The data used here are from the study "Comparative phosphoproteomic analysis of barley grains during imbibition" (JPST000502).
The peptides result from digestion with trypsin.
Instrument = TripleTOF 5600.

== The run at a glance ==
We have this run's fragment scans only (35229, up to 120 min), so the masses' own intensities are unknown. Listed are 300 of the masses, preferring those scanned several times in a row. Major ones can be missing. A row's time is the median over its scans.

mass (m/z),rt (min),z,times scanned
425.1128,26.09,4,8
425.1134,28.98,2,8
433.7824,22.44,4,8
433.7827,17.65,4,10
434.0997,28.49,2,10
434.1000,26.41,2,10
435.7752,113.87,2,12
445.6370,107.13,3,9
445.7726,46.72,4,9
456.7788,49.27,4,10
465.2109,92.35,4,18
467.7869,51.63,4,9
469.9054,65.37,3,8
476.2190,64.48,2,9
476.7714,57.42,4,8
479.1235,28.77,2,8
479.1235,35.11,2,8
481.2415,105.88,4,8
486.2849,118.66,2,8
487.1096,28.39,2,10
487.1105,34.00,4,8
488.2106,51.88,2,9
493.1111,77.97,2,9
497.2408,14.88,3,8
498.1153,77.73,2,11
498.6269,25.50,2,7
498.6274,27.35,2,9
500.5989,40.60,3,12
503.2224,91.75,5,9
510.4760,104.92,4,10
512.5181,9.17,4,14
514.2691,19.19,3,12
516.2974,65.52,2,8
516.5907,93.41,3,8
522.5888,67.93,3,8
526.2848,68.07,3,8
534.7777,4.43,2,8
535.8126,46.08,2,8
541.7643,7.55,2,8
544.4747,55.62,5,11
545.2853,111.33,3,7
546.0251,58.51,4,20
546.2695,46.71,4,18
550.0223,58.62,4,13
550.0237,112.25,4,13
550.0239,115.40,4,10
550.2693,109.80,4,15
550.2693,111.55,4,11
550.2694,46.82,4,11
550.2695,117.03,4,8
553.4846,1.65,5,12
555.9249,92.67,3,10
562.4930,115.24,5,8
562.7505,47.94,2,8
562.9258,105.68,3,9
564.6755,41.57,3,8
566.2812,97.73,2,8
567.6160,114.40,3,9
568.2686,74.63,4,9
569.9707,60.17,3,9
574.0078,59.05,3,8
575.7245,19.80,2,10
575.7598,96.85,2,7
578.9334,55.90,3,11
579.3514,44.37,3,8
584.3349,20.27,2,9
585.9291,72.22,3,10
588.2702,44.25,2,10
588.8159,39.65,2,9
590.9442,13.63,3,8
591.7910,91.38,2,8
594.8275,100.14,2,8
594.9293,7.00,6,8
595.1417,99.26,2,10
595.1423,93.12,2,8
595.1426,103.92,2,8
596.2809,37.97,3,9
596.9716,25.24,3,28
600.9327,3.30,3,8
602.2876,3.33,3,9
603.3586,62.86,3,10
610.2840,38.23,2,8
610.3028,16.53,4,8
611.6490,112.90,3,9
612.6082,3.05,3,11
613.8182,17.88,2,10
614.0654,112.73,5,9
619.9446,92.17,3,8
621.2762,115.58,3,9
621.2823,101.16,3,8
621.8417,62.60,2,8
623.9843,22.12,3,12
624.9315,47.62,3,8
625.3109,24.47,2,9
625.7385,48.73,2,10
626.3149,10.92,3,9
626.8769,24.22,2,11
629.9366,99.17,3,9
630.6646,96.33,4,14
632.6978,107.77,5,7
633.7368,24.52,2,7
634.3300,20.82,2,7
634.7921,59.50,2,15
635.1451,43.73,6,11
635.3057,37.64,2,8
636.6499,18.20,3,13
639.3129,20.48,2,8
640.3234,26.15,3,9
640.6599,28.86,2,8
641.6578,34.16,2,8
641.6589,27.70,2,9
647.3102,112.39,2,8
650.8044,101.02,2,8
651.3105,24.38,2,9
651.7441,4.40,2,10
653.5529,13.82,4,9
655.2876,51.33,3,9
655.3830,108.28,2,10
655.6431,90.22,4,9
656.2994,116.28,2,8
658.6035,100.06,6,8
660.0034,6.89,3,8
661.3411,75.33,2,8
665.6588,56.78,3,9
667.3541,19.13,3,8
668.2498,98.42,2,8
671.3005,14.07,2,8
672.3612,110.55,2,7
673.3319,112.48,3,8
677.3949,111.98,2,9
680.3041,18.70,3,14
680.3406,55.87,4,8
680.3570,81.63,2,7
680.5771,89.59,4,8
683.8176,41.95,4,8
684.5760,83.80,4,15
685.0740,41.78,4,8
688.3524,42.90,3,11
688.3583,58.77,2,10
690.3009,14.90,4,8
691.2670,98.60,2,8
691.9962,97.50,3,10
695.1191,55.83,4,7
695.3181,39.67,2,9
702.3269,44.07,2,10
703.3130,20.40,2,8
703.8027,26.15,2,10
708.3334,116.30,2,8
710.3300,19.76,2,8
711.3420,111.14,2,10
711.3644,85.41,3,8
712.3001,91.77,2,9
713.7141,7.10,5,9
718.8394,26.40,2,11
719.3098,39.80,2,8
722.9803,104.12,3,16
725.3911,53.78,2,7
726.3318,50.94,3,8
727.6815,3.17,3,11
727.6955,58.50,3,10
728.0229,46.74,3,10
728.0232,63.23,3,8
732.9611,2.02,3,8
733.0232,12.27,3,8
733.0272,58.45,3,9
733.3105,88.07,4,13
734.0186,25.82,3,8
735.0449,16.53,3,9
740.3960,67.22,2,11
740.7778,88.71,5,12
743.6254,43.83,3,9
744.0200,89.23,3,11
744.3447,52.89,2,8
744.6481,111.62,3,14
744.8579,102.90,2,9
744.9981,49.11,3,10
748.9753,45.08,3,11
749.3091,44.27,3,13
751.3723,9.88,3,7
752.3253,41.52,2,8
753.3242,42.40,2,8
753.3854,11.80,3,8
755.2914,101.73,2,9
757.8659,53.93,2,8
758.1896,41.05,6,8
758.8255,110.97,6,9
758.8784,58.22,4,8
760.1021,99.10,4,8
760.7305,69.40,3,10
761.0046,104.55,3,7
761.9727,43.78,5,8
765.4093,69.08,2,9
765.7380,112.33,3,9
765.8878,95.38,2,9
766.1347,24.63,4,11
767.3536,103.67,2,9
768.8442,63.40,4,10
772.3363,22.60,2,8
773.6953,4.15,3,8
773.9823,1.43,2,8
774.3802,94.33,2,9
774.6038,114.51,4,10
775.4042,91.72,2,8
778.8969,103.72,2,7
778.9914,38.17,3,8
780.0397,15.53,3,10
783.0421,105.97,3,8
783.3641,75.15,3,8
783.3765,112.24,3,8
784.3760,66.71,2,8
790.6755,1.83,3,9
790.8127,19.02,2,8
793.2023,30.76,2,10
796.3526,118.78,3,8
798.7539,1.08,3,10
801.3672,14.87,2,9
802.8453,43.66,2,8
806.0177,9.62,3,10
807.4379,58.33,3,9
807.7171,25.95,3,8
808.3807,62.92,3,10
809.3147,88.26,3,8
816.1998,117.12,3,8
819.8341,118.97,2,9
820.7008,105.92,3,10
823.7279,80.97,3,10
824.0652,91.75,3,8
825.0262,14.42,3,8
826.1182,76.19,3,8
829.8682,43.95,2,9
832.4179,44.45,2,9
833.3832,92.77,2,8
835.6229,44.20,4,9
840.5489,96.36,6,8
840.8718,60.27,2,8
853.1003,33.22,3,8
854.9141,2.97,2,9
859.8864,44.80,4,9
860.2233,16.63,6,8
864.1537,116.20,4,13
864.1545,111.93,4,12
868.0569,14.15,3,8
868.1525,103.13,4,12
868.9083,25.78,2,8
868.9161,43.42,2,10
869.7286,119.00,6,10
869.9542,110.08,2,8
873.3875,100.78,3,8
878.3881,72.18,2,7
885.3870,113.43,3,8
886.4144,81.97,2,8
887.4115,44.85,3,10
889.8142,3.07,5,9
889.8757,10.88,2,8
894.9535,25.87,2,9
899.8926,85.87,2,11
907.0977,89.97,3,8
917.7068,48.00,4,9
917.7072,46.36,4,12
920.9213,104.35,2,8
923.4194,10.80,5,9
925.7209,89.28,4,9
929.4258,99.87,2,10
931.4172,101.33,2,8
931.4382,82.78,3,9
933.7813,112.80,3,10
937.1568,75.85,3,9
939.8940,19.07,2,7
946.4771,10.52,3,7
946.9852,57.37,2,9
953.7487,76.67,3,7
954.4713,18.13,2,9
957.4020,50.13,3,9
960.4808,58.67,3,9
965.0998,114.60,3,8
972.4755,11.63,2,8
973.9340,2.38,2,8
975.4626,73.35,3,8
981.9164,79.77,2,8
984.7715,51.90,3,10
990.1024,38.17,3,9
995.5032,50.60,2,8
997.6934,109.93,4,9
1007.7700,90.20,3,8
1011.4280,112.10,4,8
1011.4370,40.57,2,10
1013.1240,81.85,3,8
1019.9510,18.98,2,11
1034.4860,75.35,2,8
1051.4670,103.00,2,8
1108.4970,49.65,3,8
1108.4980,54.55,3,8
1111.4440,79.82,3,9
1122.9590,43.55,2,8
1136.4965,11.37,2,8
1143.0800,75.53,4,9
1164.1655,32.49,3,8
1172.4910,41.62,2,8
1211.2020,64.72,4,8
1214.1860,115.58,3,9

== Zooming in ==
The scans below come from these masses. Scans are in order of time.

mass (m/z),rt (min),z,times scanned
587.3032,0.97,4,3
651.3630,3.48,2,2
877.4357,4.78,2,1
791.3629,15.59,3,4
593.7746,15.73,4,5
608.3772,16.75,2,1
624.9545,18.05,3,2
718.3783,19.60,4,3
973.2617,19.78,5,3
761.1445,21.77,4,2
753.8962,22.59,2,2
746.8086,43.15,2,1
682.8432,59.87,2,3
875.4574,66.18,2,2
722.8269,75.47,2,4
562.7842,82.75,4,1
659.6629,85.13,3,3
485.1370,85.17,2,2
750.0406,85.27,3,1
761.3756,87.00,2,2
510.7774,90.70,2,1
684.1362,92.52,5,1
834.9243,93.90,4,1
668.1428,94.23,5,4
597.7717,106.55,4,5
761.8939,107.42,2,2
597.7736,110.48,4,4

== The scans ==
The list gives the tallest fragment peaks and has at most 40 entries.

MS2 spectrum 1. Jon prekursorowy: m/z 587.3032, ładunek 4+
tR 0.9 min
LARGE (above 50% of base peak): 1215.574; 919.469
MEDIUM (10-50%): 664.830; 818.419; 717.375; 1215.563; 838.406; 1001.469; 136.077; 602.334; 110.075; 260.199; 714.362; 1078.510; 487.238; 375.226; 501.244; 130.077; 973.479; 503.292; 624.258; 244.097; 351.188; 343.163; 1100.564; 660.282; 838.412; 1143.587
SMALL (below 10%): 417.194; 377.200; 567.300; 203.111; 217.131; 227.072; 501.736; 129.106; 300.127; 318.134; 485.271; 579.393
Assigned peaks: 136.077 Imm-Y, 260.199 y2, 343.163 internal DVQ, 351.188 b3, 375.226 y3, 485.271 y4-H2O, 501.244 b8++, 503.292 y4, 664.830 b11++, 714.362 b12++, 717.375 y6, 818.419 y7, 838.412 b7, 919.469 y8, 973.479 a8, 1001.469 b8, 1100.564 b9, 1215.574 b10
Best candidate: HGRPFWGYVDLVTTDVQDIK
Match confidence: high

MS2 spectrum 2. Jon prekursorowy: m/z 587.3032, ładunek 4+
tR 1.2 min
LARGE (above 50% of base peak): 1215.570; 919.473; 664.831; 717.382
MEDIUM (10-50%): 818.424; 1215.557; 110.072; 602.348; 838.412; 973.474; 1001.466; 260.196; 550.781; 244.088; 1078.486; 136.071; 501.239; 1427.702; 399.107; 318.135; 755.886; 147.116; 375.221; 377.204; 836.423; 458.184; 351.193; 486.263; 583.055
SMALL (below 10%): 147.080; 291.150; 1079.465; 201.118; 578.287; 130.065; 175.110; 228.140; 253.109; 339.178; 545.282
Same precursor as scan 1 and at about the same time. The peaks in common include that scan's b8++, b10, b11++, y2, y3, y6, y7 and y8.
Assigned peaks: 110.072 Imm-H, 260.196 y2, 351.193 b3, 375.221 y3, 486.263 y4-NH3, 501.239 b8++, 550.781 b9++, 578.287 b5-NH3, 583.055 parent-NH3++++, 602.348 y5, 664.831 b11++, 717.382 y6, 755.886 b13-H2O++, 818.424 y7, 838.412 b7, 919.473 y8, 973.474 a8, 1001.466 b8, 1215.570 b10, 1427.702 b12
Best candidate: HGRPFWGYVDLVTTDVQDIK
Match confidence: high

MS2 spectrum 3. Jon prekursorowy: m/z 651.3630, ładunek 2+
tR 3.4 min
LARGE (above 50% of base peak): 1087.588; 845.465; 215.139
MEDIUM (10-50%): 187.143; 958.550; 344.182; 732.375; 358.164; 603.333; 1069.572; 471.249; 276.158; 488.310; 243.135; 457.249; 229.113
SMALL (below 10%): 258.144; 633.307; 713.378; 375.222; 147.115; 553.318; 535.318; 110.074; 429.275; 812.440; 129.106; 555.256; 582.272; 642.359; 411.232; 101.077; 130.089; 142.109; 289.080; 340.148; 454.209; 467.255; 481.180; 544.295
Assigned peaks: 147.115 y1, 187.143 a2, 215.139 b2, 243.135 internal LE, 258.144 y2-H2O, 276.158 y2, 340.148 internal LED-H2O, 344.182 b3, 358.164 internal LED, 375.222 y3, 471.249 internal ILED, 488.310 y4, 544.295 y9++, 603.333 y5, 642.359 parent-H2O++, 732.375 y6, 845.465 y7, 958.550 y8, 1069.572 y9-H2O, 1087.588 y9
Best candidate: TLEILEDLVEK
Match confidence: high

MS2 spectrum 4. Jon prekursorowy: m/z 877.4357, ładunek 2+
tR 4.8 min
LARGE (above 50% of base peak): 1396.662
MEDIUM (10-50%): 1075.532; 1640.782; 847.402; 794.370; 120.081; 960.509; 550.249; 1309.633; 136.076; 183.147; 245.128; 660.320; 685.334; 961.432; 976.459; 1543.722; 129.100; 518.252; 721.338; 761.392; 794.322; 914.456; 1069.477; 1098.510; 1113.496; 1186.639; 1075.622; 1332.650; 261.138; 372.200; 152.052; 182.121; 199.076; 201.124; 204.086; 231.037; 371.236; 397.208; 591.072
Assigned peaks: 120.081 Imm-F, 183.147 a2, 245.128 internal PF, 518.252 y4, 794.370 b7, 847.402 y7, 960.509 y8, 1075.532 y9, 1309.633 y11, 1396.662 y12, 1543.722 y13, 1640.782 y14
Best candidate: IPFSSFDILTDDEVR
Match confidence: high

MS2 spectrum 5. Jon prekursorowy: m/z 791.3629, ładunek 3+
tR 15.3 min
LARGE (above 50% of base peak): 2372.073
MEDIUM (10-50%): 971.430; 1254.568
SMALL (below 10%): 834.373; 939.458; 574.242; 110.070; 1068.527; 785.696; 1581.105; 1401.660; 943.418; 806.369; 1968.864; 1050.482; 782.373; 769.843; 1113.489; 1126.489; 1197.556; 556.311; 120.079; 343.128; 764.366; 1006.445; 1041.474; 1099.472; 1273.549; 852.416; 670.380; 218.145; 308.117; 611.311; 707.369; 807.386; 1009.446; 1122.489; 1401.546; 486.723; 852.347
Assigned peaks: 110.070 Imm-H, 120.079 Imm-F, 343.128 b4-H2O, 769.843 y12++, 785.696 parent-NH3+++, 834.373 b8, 939.458 y7, 971.430 b9, 1041.474 y17-NH3++, 1050.482 y8-H2O, 1068.527 y8, 1113.489 b19++, 1197.556 y9, 1254.568 y10, 1401.660 y11, 1968.864 b17, 2372.073 parent
Best candidate: SGESGRPYHFGEESYREWAK
Match confidence: fairly high

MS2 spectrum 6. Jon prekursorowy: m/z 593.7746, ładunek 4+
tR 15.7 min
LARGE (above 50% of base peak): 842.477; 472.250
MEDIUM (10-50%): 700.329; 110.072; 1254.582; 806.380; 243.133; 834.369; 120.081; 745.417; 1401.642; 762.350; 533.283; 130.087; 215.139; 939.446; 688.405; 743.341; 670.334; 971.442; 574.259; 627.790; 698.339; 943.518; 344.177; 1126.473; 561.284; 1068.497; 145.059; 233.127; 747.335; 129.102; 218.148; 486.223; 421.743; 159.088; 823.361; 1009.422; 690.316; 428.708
The same neutral mass as scan 5, at another charge and at about the same time. Recurring here: that scan's b8, b9, y10 and y11.
Assigned peaks: 110.072 Imm-H, 120.081 Imm-F, 129.102 y1-H2O, 130.087 y1-NH3, 145.059 b2, 218.148 y2, 486.223 b9++, 574.259 b6, 627.790 y10++, 700.329 y17+++, 743.341 y18+++, 762.350 y19+++, 806.380 a8, 834.369 b8, 971.442 b9, 1068.497 y8, 1254.582 y10, 1401.642 y11
Best candidate: SGESGRPYHFGEESYREWAK
Match confidence: fairly high

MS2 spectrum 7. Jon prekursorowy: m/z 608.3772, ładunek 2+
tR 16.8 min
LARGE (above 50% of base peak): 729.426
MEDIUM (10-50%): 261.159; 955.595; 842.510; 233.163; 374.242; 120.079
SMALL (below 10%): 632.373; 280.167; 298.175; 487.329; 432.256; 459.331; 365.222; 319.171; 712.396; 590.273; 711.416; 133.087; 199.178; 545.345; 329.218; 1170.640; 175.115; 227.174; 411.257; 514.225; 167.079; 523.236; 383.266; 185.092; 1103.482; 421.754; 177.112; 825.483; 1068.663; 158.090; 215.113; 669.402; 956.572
Assigned peaks: 120.079 Imm-F, 158.090 y1-NH3, 185.092 internal PS, 215.113 y2-NH3, 227.174 internal LI, 233.163 a2, 261.159 b2, 280.167 internal LPS-H2O, 298.175 internal LPS, 319.171 y3, 365.222 y7++, 374.242 b3, 411.257 internal ILPS, 421.754 y8++, 432.256 y4, 459.331 a4, 487.329 b4, 545.345 y5, 632.373 y6, 711.416 y7-H2O, 712.396 y7-NH3, 729.426 y7, 825.483 y8-NH3, 842.510 y8, 955.595 y9, 1068.663 y10
Best candidate: FLILPSLLSGR
Match confidence: high

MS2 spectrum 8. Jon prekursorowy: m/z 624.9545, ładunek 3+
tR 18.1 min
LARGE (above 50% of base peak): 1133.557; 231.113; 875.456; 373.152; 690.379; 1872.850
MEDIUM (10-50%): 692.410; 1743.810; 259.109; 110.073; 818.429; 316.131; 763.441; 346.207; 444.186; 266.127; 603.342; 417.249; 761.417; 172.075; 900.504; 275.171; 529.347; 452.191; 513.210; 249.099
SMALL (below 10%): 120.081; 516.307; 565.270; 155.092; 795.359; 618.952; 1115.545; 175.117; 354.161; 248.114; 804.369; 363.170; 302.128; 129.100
Assigned peaks: 110.073 Imm-H, 175.117 y1, 248.114 b2-H2O, 249.099 b2-NH3, 266.127 b2, 452.191 b4, 529.347 y4, 565.270 b5, 618.952 parent-H2O+++, 692.410 y5, 763.441 y6, 795.359 y11-H2O++, 804.369 y11++, 900.504 y7, 1872.850 parent
Best candidate: HQADIC[+305.0682]HAYQILR
Match confidence: low
Other possibilities: HQADIC[+305.0682]HAYQLLR, low

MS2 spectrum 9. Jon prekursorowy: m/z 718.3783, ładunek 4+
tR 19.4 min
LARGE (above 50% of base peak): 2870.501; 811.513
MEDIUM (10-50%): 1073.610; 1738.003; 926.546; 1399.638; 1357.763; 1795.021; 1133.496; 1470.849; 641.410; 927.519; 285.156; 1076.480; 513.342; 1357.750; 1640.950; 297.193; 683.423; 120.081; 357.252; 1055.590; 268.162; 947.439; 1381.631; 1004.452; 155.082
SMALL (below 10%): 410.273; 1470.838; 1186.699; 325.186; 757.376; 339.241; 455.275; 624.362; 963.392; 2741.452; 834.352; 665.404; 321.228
Assigned peaks: 120.081 Imm-F, 155.082 internal GP, 285.156 internal LGN, 321.228 b3-H2O, 325.186 internal LGPG, 339.241 b3, 357.252 y3, 455.275 internal GIQR, 513.342 y4, 641.410 y5, 757.376 b12++, 811.513 y7, 834.352 b5, 926.546 y8, 963.392 b6, 1055.590 y9-H2O, 1073.610 y9, 1076.480 b7, 1133.496 b8, 1186.699 y10, 1357.763 y12, 1470.838 y13, 1640.950 y15, 1738.003 y16, 1795.021 y17, 2870.501 parent
Best candidate: KPLSC[+305.0682]ELGPGILGNIFDGIQRPLK
Match confidence: fairly high

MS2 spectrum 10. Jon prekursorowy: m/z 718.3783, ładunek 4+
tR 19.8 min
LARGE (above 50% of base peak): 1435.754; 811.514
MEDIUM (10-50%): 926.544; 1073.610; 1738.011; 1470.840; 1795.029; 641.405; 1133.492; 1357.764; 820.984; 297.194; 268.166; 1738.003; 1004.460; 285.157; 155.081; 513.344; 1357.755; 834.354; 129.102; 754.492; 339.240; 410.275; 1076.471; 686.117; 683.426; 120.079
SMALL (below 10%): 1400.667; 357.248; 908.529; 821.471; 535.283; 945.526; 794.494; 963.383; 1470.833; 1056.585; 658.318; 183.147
The same precursor as scan 9 and at about the same time. The peaks in common include scan 9's y5, y7, y8, y9, y12, y13, y16 and y17.
Assigned peaks: 120.079 Imm-F, 129.102 y1-H2O, 155.081 internal GP, 268.166 internal LGP, 285.157 internal LGN, 339.240 b3, 357.248 y3, 513.344 y4, 641.405 y5, 754.492 y6, 794.494 y7-NH3, 811.514 y7, 820.984 y15++, 834.354 b5, 908.529 y8-H2O, 926.544 y8, 963.383 b6, 1056.585 y9-NH3, 1073.610 y9, 1076.471 b7, 1133.492 b8, 1357.755 y12, 1400.667 b11, 1435.754 parent++, 1470.840 y13, 1738.003 y16, 1795.029 y17
Best candidate: KPLSC[+305.0682]ELGPGILGNIFDGIQRPLK
Match confidence: fairly high

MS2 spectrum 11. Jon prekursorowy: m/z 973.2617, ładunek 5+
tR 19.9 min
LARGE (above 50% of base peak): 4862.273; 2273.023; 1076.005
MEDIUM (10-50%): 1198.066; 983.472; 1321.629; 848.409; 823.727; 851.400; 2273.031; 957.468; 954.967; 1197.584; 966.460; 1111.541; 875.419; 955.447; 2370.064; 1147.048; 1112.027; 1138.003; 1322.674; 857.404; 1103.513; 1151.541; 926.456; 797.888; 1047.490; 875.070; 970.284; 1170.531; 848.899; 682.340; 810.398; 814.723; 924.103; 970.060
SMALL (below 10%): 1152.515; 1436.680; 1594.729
Assigned peaks: no ion series assigned
Best candidate: none found

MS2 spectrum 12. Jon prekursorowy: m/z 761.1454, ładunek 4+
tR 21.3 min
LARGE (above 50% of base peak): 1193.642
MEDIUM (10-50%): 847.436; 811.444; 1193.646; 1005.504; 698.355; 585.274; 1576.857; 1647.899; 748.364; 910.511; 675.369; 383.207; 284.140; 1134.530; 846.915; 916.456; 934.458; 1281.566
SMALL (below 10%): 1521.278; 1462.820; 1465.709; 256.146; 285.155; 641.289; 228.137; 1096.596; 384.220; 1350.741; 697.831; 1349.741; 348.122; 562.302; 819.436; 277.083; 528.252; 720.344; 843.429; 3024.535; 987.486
Assigned peaks: 284.140 y5-H2O++, 285.155 internal NLG, 348.122 internal AEM[+15.9949], 383.207 internal VPW, 528.252 y4, 562.302 b6, 585.274 y5, 641.289 b13++, 675.369 y12++, 697.831 b14++, 698.355 y6, 748.364 b8, 811.444 y7, 819.436 a9, 846.915 b17++, 847.436 b9, 910.511 y8, 916.456 b10-H2O, 934.458 b10, 987.486 b11-H2O, 1005.504 b11, 1096.596 y9, 1134.530 b12, 1193.642 y10, 1281.566 b13, 1349.741 y12, 1350.741 y12 iso1, 1462.820 y13, 1465.709 b15, 1521.278 parent++, 1576.857 y14, 1647.899 y15
Best candidate: KGGAFTGEVSAEM[+15.9949]LANLGVPWVILGHSER
Match confidence: high

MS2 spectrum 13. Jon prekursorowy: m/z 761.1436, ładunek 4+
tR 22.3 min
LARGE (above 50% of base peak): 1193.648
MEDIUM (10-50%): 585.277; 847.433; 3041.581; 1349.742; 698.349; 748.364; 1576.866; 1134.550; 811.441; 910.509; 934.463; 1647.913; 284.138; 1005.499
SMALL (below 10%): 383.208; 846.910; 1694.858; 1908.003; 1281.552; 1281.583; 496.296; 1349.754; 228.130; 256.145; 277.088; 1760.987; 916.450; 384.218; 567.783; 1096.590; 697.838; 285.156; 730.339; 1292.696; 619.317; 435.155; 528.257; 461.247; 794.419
The same precursor as scan 12. Recurring here: that scan's y6, y7, y8, y9, y10, y12, y14 and y15.
Assigned peaks: 277.088 internal EM[+15.9949], 284.138 y5-H2O++, 285.156 internal NLG, 383.208 internal VPW, 435.155 internal SAEM[+15.9949], 461.247 b5, 496.296 internal PWVI, 528.257 y4, 567.783 b12++, 585.277 y5, 619.317 b7, 697.838 b14++, 698.349 y6, 730.339 b8-H2O, 748.364 b8, 794.419 y7-NH3, 811.441 y7, 846.910 b17++, 847.433 b9, 910.509 y8, 916.450 b10-H2O, 934.463 b10, 1005.499 b11, 1096.590 y9, 1134.550 b12, 1193.648 y10, 1281.583 b13, 1292.696 y11, 1349.742 y12, 1576.866 y14, 1647.913 y15, 1760.987 y16, 1908.003 y17
Best candidate: KGGAFTGEVSAEM[+15.9949]LANLGVPWVILGHSER
Match confidence: high

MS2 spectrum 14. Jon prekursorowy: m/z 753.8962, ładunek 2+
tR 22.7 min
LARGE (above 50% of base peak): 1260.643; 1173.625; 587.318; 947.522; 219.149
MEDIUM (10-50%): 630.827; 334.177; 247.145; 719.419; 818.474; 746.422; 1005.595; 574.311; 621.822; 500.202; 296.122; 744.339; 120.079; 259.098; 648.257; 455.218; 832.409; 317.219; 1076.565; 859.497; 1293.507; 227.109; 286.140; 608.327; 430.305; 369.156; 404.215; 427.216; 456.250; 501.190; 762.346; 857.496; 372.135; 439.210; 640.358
Assigned peaks: 120.079 Imm-F, 219.149 a2, 247.145 b2, 317.219 y3, 334.177 b3, 430.305 y4, 455.218 internal PEEV, 587.318 y11++, 621.822 y12-H2O++, 630.827 y12++, 719.419 y7, 818.474 y8, 947.522 y9, 1076.565 y10, 1173.625 y11, 1260.643 y12
Best candidate: VFSPEEVSAMILGK
Match confidence: high

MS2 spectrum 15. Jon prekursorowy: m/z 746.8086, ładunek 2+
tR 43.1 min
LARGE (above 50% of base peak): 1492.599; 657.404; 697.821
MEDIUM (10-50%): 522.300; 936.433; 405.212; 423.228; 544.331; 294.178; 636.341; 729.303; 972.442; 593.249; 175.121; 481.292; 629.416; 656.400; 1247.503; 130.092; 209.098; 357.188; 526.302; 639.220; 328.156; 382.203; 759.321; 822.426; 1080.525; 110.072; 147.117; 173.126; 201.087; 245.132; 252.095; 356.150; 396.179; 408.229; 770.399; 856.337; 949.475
Assigned peaks: 294.178 y2, 405.212 y3-H2O, 423.228 y3, 522.300 y4, 636.341 y5, 697.821 parent-H3PO4++, 759.321 b8-H3PO4, 822.426 y6, 972.442 b10-H3PO4, 1080.525 y9, 1247.503 y10
Best candidate: SSAS[+79.9663]GSNWNVEFK
Match confidence: medium
Other possibilities: S[+79.9663]SASGSNWNVEFK, very low; SS[+79.9663]ASGSNWNVEFK, very low

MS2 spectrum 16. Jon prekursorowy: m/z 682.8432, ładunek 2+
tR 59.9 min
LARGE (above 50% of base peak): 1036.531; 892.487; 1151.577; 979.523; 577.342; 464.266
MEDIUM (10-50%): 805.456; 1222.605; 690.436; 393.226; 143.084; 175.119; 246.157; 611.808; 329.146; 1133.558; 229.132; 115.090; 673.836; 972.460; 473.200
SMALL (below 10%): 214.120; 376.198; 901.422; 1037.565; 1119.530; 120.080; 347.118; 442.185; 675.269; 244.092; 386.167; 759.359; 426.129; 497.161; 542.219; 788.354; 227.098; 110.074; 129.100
Assigned peaks: 120.080 Imm-F, 143.084 b2, 175.119 y1, 214.120 b3, 229.132 y2-NH3, 244.092 internal ADG, 246.157 y2, 329.146 b4, 347.118 internal DGSS, 376.198 y3-NH3, 386.167 b5, 393.226 y3, 464.266 y4, 473.200 b6, 542.219 b7-H2O, 577.342 y5, 611.808 y12++, 673.836 parent-H2O++, 675.269 b8, 690.436 y6, 788.354 b9, 805.456 y7, 892.487 y8, 901.422 b10, 972.460 b11, 979.523 y9, 1036.531 y10, 1119.530 b12, 1133.558 y11-H2O, 1151.577 y11, 1222.605 y12
Best candidate: AAADGSSDILAFAR
Match confidence: high

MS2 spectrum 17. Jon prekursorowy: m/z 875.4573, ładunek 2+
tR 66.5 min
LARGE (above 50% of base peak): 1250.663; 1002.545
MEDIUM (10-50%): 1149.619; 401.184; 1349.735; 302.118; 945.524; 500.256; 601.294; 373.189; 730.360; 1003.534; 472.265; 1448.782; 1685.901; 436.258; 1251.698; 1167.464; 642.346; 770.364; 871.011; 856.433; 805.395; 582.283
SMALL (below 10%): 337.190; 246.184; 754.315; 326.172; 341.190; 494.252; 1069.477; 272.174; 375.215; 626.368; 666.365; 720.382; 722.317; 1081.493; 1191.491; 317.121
Assigned peaks: 246.184 y2, 302.118 b3, 337.190 b4-CH4SO, 373.189 a4, 401.184 b4, 436.258 b5-CH4SO, 500.256 b5, 601.294 b6, 666.365 y13-H2O++, 730.360 b7-H2O, 805.395 b8, 945.524 y9, 1002.545 y10, 1149.619 y11, 1250.663 y12, 1349.735 y13, 1448.782 y14
Best candidate: PGM[+15.9949]VVTFGPTGLTTEVK
Match confidence: low
Other possibilities: P[+15.9949]GMVVTFGPTGLTTEVK, low

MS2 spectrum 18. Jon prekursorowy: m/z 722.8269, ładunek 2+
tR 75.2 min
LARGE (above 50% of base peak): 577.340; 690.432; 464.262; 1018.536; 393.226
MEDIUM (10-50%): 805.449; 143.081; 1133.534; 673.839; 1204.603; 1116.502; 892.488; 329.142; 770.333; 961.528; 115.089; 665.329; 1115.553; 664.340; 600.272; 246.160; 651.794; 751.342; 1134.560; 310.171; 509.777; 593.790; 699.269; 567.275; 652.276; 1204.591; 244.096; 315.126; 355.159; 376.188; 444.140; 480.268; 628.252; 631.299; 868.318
Against scan 16, the neutral mass is about 79.97 Da heavier. Recurring here: scan 16's b4, y2, y3, y4, y5, y6, y7 and y8. Shifted by that mass, divided by the ion's charge: that scan's b9 to 868.318, y10 to 1116.502, y12++ to 651.794.
Assigned peaks: 143.081 b2, 246.160 y2, 329.142 b4, 393.226 y3, 464.262 y4, 509.777 y10-H3PO4++, 567.275 y11-H3PO4++, 577.340 y5, 651.794 y12++, 673.839 parent-H3PO4++, 690.432 y6, 770.333 b9-H3PO4, 805.449 y7, 868.318 b9, 892.488 y8, 961.528 y9-H3PO4, 1018.536 y10-H3PO4, 1116.502 y10, 1204.591 y12-H3PO4
Best candidate: AAADGS[+79.9663]SDILAFAR
Match confidence: high

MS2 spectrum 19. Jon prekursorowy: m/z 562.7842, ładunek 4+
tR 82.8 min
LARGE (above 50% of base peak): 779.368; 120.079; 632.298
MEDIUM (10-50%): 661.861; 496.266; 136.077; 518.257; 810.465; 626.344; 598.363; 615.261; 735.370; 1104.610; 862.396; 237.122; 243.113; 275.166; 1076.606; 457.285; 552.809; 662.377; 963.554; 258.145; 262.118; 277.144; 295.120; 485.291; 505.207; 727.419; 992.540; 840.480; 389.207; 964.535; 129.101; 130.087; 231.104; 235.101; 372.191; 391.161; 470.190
Assigned peaks: 120.079 Imm-F, 129.101 y1-H2O, 130.087 y1-NH3, 136.077 Imm-Y, 258.145 y2-NH3, 262.118 internal FN, 275.166 y2, 372.191 y3-NH3, 389.207 y3, 391.161 internal FNE, 485.291 b4, 496.266 b8++, 505.207 internal FNEN, 518.257 y4, 552.809 b9++, 598.363 b5, 615.261 y5-NH3, 626.344 b10++, 632.298 y5, 661.861 b11++, 727.419 b6, 735.370 b12++, 779.368 y6, 1076.606 a9, 1104.610 b9
Best candidate: KREALETYIFAM[+15.9949]FNENQK
Match confidence: high

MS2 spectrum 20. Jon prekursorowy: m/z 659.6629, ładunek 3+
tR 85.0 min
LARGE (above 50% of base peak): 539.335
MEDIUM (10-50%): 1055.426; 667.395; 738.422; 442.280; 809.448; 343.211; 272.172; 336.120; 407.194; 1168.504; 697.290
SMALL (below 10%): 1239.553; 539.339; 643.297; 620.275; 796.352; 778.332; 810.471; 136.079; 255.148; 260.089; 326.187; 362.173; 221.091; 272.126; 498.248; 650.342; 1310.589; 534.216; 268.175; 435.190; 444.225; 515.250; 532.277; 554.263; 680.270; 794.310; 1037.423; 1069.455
Assigned peaks: 221.091 b2, 255.148 y2-NH3, 260.089 internal SGD, 272.126 internal GDV, 272.172 y2, 326.187 y3-NH3, 336.120 b3, 343.211 y3, 362.173 internal DVF, 407.194 a4, 435.190 b4, 442.280 y4, 539.335 y5, 667.395 y6, 697.290 b6, 738.422 y7, 778.332 b7-H2O, 796.352 b7, 809.448 y8, 1037.423 b10-H2O, 1055.426 b10, 1168.504 b11, 1239.553 b12, 1310.589 b13
Best candidate: YGDVFDVSGDLAAQPVAPR
Match confidence: high

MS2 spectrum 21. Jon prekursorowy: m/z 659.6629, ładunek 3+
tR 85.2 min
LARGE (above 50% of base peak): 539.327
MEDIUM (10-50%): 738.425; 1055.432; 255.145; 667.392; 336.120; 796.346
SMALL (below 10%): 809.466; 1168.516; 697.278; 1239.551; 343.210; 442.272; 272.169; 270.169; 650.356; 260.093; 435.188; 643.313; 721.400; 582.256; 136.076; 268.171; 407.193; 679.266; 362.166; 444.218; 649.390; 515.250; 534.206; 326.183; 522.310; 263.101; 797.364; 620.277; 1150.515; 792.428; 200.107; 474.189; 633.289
The same precursor as scan 20 and at about the same time. The peaks in common include that scan's b12, y2, y3, y4, y5, y6, y7 and y8.
Assigned peaks: 136.076 Imm-Y, 255.145 y2-NH3, 263.101 internal FD, 270.169 y5++, 272.169 y2, 326.183 y3-NH3, 336.120 b3, 343.210 y3, 407.193 a4, 435.188 b4, 442.272 y4, 522.310 y5-NH3, 539.327 y5, 582.256 b5, 650.356 y6-NH3, 667.392 y6, 679.266 b6-H2O, 697.278 b6, 721.400 y7-NH3, 738.425 y7, 792.428 y8-NH3, 796.346 b7, 809.466 y8, 1055.432 b10, 1150.515 b11-H2O, 1168.516 b11, 1239.551 b12
Best candidate: YGDVFDVSGDLAAQPVAPR
Match confidence: high

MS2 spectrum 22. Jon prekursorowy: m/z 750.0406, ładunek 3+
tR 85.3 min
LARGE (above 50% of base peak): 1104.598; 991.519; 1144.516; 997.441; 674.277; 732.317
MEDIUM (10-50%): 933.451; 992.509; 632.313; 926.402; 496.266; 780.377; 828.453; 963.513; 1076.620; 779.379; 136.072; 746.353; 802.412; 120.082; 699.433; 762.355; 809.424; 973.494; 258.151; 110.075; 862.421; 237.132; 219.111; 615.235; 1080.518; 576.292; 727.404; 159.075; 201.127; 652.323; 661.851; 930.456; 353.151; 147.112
Same neutral mass as scan 19, at another charge, but 3 min later. The peaks in common include scan 19's b6, b8++, b9, b11++ and y6.
Assigned peaks: 120.082 Imm-F, 147.112 y1, 219.111 internal FA, 496.266 b8++, 661.851 b11++, 727.404 b6, 762.355 y6-NH3, 779.379 y6, 828.453 b7, 926.402 y7, 930.456 b15++, 973.494 b8-H2O, 991.519 b8, 997.441 y8, 1104.598 b9, 1144.516 y9
Best candidate: KREALETYIFAM[+15.9949]FNENQK
Match confidence: high

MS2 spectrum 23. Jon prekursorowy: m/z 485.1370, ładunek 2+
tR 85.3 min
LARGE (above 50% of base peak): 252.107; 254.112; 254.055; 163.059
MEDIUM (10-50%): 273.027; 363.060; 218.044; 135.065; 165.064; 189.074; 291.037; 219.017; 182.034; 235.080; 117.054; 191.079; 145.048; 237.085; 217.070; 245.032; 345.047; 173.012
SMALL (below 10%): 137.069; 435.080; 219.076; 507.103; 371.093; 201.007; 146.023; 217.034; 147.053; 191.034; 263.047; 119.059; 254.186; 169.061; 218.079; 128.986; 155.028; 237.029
Assigned peaks: no ion series assigned
Best candidate: unassigned

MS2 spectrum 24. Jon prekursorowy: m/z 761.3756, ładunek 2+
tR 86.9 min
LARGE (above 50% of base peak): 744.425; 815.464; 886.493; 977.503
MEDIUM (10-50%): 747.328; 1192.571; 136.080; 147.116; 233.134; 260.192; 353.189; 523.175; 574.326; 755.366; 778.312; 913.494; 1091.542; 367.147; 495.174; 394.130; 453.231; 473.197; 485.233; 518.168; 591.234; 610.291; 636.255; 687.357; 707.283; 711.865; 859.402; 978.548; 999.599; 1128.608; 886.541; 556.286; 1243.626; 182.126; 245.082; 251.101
Assigned peaks: 251.101 a2, 260.192 y2, 394.130 b3, 495.174 a4, 523.175 b4, 574.326 y5, 636.255 b5, 707.283 b6, 744.425 y7, 778.312 b7, 815.464 y8, 886.493 y9, 999.599 y10, 1128.608 y11
Best candidate: YDDELAAGLENAIK
Match confidence: high

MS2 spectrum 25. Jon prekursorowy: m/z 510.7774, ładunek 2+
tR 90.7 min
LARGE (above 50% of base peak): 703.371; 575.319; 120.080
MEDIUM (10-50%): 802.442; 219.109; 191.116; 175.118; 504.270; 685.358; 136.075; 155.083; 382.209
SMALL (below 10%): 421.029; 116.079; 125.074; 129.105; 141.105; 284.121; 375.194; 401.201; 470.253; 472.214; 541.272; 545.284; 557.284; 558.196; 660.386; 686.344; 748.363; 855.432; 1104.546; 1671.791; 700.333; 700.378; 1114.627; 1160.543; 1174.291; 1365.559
Assigned peaks: 120.080 Imm-F, 175.118 y1, 191.116 a2, 219.109 b2, 401.201 internal ATVE, 504.270 y4, 575.319 y5, 685.358 y6-H2O, 686.344 y6-NH3, 700.378 b7-NH3, 703.371 y6, 802.442 y7
Best candidate: AFVQATVER
Match confidence: high

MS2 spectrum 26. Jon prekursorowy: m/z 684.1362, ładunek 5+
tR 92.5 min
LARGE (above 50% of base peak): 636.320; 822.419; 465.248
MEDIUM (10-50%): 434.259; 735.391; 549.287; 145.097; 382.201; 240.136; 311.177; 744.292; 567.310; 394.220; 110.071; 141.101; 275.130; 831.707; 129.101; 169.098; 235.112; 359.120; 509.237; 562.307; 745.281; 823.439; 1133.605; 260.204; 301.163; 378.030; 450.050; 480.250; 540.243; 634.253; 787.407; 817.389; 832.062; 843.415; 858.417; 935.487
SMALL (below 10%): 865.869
Assigned peaks: 110.071 Imm-H, 129.101 y1-H2O, 141.101 internal AP-CO, 169.098 internal AP, 240.136 internal APA, 434.259 y4, 465.248 b6-H3PO4, 509.237 internal PHHH, 549.287 y5, 567.310 y11++, 634.253 b7, 636.320 y6, 735.391 y7, 787.407 y21+++, 822.419 y8, 935.487 y9, 1133.605 y11
Best candidate: T[+79.9663]APAAAAPTPQPHHHHHHHVAPTISVSDSSLK
Match confidence: medium
Other possibilities: TAPAAAAPT[+79.9663]PQPHHHHHHHVAPTISVSDSSLK, very low

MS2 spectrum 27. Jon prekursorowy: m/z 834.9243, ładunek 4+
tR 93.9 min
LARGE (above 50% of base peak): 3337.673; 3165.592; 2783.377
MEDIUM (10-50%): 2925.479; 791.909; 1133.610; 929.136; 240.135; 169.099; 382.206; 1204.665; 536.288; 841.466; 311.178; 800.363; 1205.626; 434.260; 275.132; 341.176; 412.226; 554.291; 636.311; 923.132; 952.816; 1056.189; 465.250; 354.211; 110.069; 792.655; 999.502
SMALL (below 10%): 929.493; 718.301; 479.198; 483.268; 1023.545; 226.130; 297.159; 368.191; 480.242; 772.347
Assigned peaks: 110.069 Imm-H, 240.135 internal APA, 341.176 b4, 368.191 y7++, 382.206 internal PAAAA, 412.226 b5, 434.260 y4, 465.250 b6-H2O, 536.288 b7-H2O, 554.291 b7, 636.311 y6, 999.502 y28+++, 1133.610 y11, 1204.665 y12, 2783.377 y25, 2925.479 y27
Best candidate: TAPAAAAPTPQPHHHHHHHVAPTISVSDSSLK
Match confidence: fairly high

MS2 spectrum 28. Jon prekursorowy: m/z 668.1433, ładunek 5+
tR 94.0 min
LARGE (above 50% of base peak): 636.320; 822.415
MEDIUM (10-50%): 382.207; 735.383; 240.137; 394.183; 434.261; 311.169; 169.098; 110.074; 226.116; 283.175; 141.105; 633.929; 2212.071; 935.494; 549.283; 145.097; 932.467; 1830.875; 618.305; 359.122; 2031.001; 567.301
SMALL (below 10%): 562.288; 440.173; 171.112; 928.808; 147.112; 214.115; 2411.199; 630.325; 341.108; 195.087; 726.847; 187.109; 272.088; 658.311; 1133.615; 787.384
Same neutral mass as scan 27, at another charge and at about the same time. Shared peaks include that scan's y4, y6 and y11.
Assigned peaks: 110.074 Imm-H, 145.097 a2, 147.112 y1, 169.098 internal AP, 171.112 internal VA, 214.115 internal AAA, 226.116 internal PQ, 311.169 internal APAA, 382.207 internal PAAAA, 434.261 y4, 549.283 y5, 567.301 y11++, 618.305 y6-H2O, 636.320 y6, 735.383 y7, 787.384 y21+++, 822.415 y8, 935.494 y9, 1133.615 y11
Best candidate: TAPAAAAPTPQPHHHHHHHVAPTISVSDSSLK
Match confidence: fairly high

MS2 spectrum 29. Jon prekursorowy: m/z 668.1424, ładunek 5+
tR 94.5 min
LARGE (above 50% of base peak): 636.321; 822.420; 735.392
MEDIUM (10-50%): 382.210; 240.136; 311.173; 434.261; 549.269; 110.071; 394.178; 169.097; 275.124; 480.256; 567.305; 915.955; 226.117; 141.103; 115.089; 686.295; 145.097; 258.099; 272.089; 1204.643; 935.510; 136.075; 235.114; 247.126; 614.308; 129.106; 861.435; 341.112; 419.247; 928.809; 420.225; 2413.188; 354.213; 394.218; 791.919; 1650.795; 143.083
The same precursor as scan 28. Shared peaks include that scan's y4, y6, y7, y8, y9 and y11++.
Assigned peaks: 110.071 Imm-H, 145.097 a2, 240.136 internal APA, 311.173 internal APAA, 382.210 internal PAAAA, 434.261 y4, 567.305 y11++, 636.321 y6, 735.392 y7, 822.420 y8, 935.510 y9, 1204.643 y12
Best candidate: TAPAAAAPTPQPHHHHHHHVAPTISVSDSSLK
Match confidence: low

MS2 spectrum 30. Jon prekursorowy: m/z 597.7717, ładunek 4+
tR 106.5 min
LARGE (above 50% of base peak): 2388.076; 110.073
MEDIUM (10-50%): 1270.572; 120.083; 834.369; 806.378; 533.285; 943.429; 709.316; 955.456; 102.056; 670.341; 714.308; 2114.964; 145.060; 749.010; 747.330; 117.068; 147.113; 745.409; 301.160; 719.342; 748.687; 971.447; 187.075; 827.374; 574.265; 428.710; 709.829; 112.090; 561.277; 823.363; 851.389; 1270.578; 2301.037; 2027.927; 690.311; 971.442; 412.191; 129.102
Against scan 6, this peptide measures about 15.99 Da heavier. Shared peaks include scan 6's b2, b6, b8 and b9. Shifted by that mass, divided by the ion's charge: scan 6's y10 to 1270.572, y18+++ to 748.687.
Assigned peaks: 102.056 Imm-E, 110.073 Imm-H, 117.068 a2, 120.083 Imm-F, 129.102 y1-H2O, 145.060 b2, 147.113 y1, 301.160 internal SGR, 574.265 b6, 709.316 y11++, 748.687 y18+++, 806.378 a8, 834.369 b8, 851.389 y6-NH3, 955.456 y7, 971.442 b9, 1270.572 y10, 2027.927 y16, 2114.964 y17, 2301.037 y19, 2388.076 parent
Best candidate: SGESGRPYHFGEESYREW[+15.9949]AK
Match confidence: medium

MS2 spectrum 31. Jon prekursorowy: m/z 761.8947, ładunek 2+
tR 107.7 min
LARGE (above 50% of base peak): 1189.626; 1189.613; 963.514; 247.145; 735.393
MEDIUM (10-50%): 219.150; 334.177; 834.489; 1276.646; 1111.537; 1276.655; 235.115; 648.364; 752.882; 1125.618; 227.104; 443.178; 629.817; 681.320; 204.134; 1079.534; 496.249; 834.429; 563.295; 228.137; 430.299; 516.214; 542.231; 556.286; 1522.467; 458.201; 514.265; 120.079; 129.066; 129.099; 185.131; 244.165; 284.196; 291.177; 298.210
Against scan 14, this peptide measures about 16.00 Da heavier. The peaks in common include that scan's b2, b3 and y4. Moved by the same mass: that scan's y8 to 834.489, y9 to 963.514, y11 to 1189.613, y12 to 1276.646.
Assigned peaks: 120.079 Imm-F, 204.134 y2, 219.150 a2, 227.104 internal PE, 247.145 b2, 284.196 internal ILG, 334.177 b3, 430.299 y4, 443.178 internal SPEE, 629.817 y12-H2O++, 648.364 y6, 735.393 y7, 752.882 parent-H2O++, 834.489 y8, 963.514 y9, 1125.618 y11-CH4SO, 1189.613 y11, 1276.646 y12
Best candidate: VFSPEEVSAM[+15.9949]ILGK
Match confidence: high

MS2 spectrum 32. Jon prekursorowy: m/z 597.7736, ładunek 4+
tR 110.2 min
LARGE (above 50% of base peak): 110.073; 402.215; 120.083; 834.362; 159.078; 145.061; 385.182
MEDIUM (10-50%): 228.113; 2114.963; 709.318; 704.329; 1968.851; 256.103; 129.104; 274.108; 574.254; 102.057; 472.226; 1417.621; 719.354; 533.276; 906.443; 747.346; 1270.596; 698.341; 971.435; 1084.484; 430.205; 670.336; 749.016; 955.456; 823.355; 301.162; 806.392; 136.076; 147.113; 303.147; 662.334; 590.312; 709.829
Assigned peaks: 110.073 Imm-H, 120.083 Imm-F, 136.076 Imm-Y, 145.061 b2, 147.113 y1, 274.108 b3, 301.162 internal SGR, 402.215 y3-H2O, 430.205 internal ESGR, 574.254 b6, 709.318 y11++, 834.362 b8, 955.456 y7, 971.435 b9, 1084.484 y8, 1417.621 y11, 1968.851 b17, 2114.963 y17
Best candidate: SGESGRPYHFGEESYREW[+15.9949]AK
Match confidence: very low

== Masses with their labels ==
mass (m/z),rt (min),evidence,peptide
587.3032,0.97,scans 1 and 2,HGRPFWGYVDLVTTDVQDIK
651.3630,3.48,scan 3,TLEILEDLVEK
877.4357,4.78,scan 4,IPFSSFDILTDDEVR
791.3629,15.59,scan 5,SGESGRPYHFGEESYREWAK
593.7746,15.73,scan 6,SGESGRPYHFGEESYREWAK
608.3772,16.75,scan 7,FLILPSLLSGR
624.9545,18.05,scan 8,HQADIC[+305.0682]HAYQILR (I or L uncertain)
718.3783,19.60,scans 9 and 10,KPLSC[+305.0682]ELGPGILGNIFDGIQRPLK
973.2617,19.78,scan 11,unknown
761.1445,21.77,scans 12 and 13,KGGAFTGEVSAEM[+15.9949]LANLGVPWVILGHSER
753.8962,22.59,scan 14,VFSPEEVSAMILGK
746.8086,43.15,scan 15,SSAS[+79.9663]GSNWNVEFK (site uncertain)
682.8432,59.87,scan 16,AAADGSSDILAFAR
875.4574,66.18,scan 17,PGM[+15.9949]VVTFGPTGLTTEVK (site uncertain)
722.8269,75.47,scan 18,AAADGS[+79.9663]SDILAFAR
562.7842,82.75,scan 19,KREALETYIFAM[+15.9949]FNENQK
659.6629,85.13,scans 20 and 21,YGDVFDVSGDLAAQPVAPR
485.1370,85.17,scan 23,unknown
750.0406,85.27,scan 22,KREALETYIFAM[+15.9949]FNENQK
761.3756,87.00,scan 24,YDDELAAGLENAIK
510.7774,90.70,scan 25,AFVQATVER
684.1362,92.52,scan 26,T[+79.9663]APAAAAPTPQPHHHHHHHVAPTISVSDSSLK (site uncertain)
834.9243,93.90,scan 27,TAPAAAAPTPQPHHHHHHHVAPTISVSDSSLK
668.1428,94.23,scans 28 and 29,TAPAAAAPTPQPHHHHHHHVAPTISVSDSSLK
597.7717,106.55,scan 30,SGESGRPYHFGEESYREW[+15.9949]AK (uncertain)
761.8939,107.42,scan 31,VFSPEEVSAM[+15.9949]ILGK
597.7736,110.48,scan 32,SGESGRPYHFGEESYREW[+15.9949]AK (only a guess)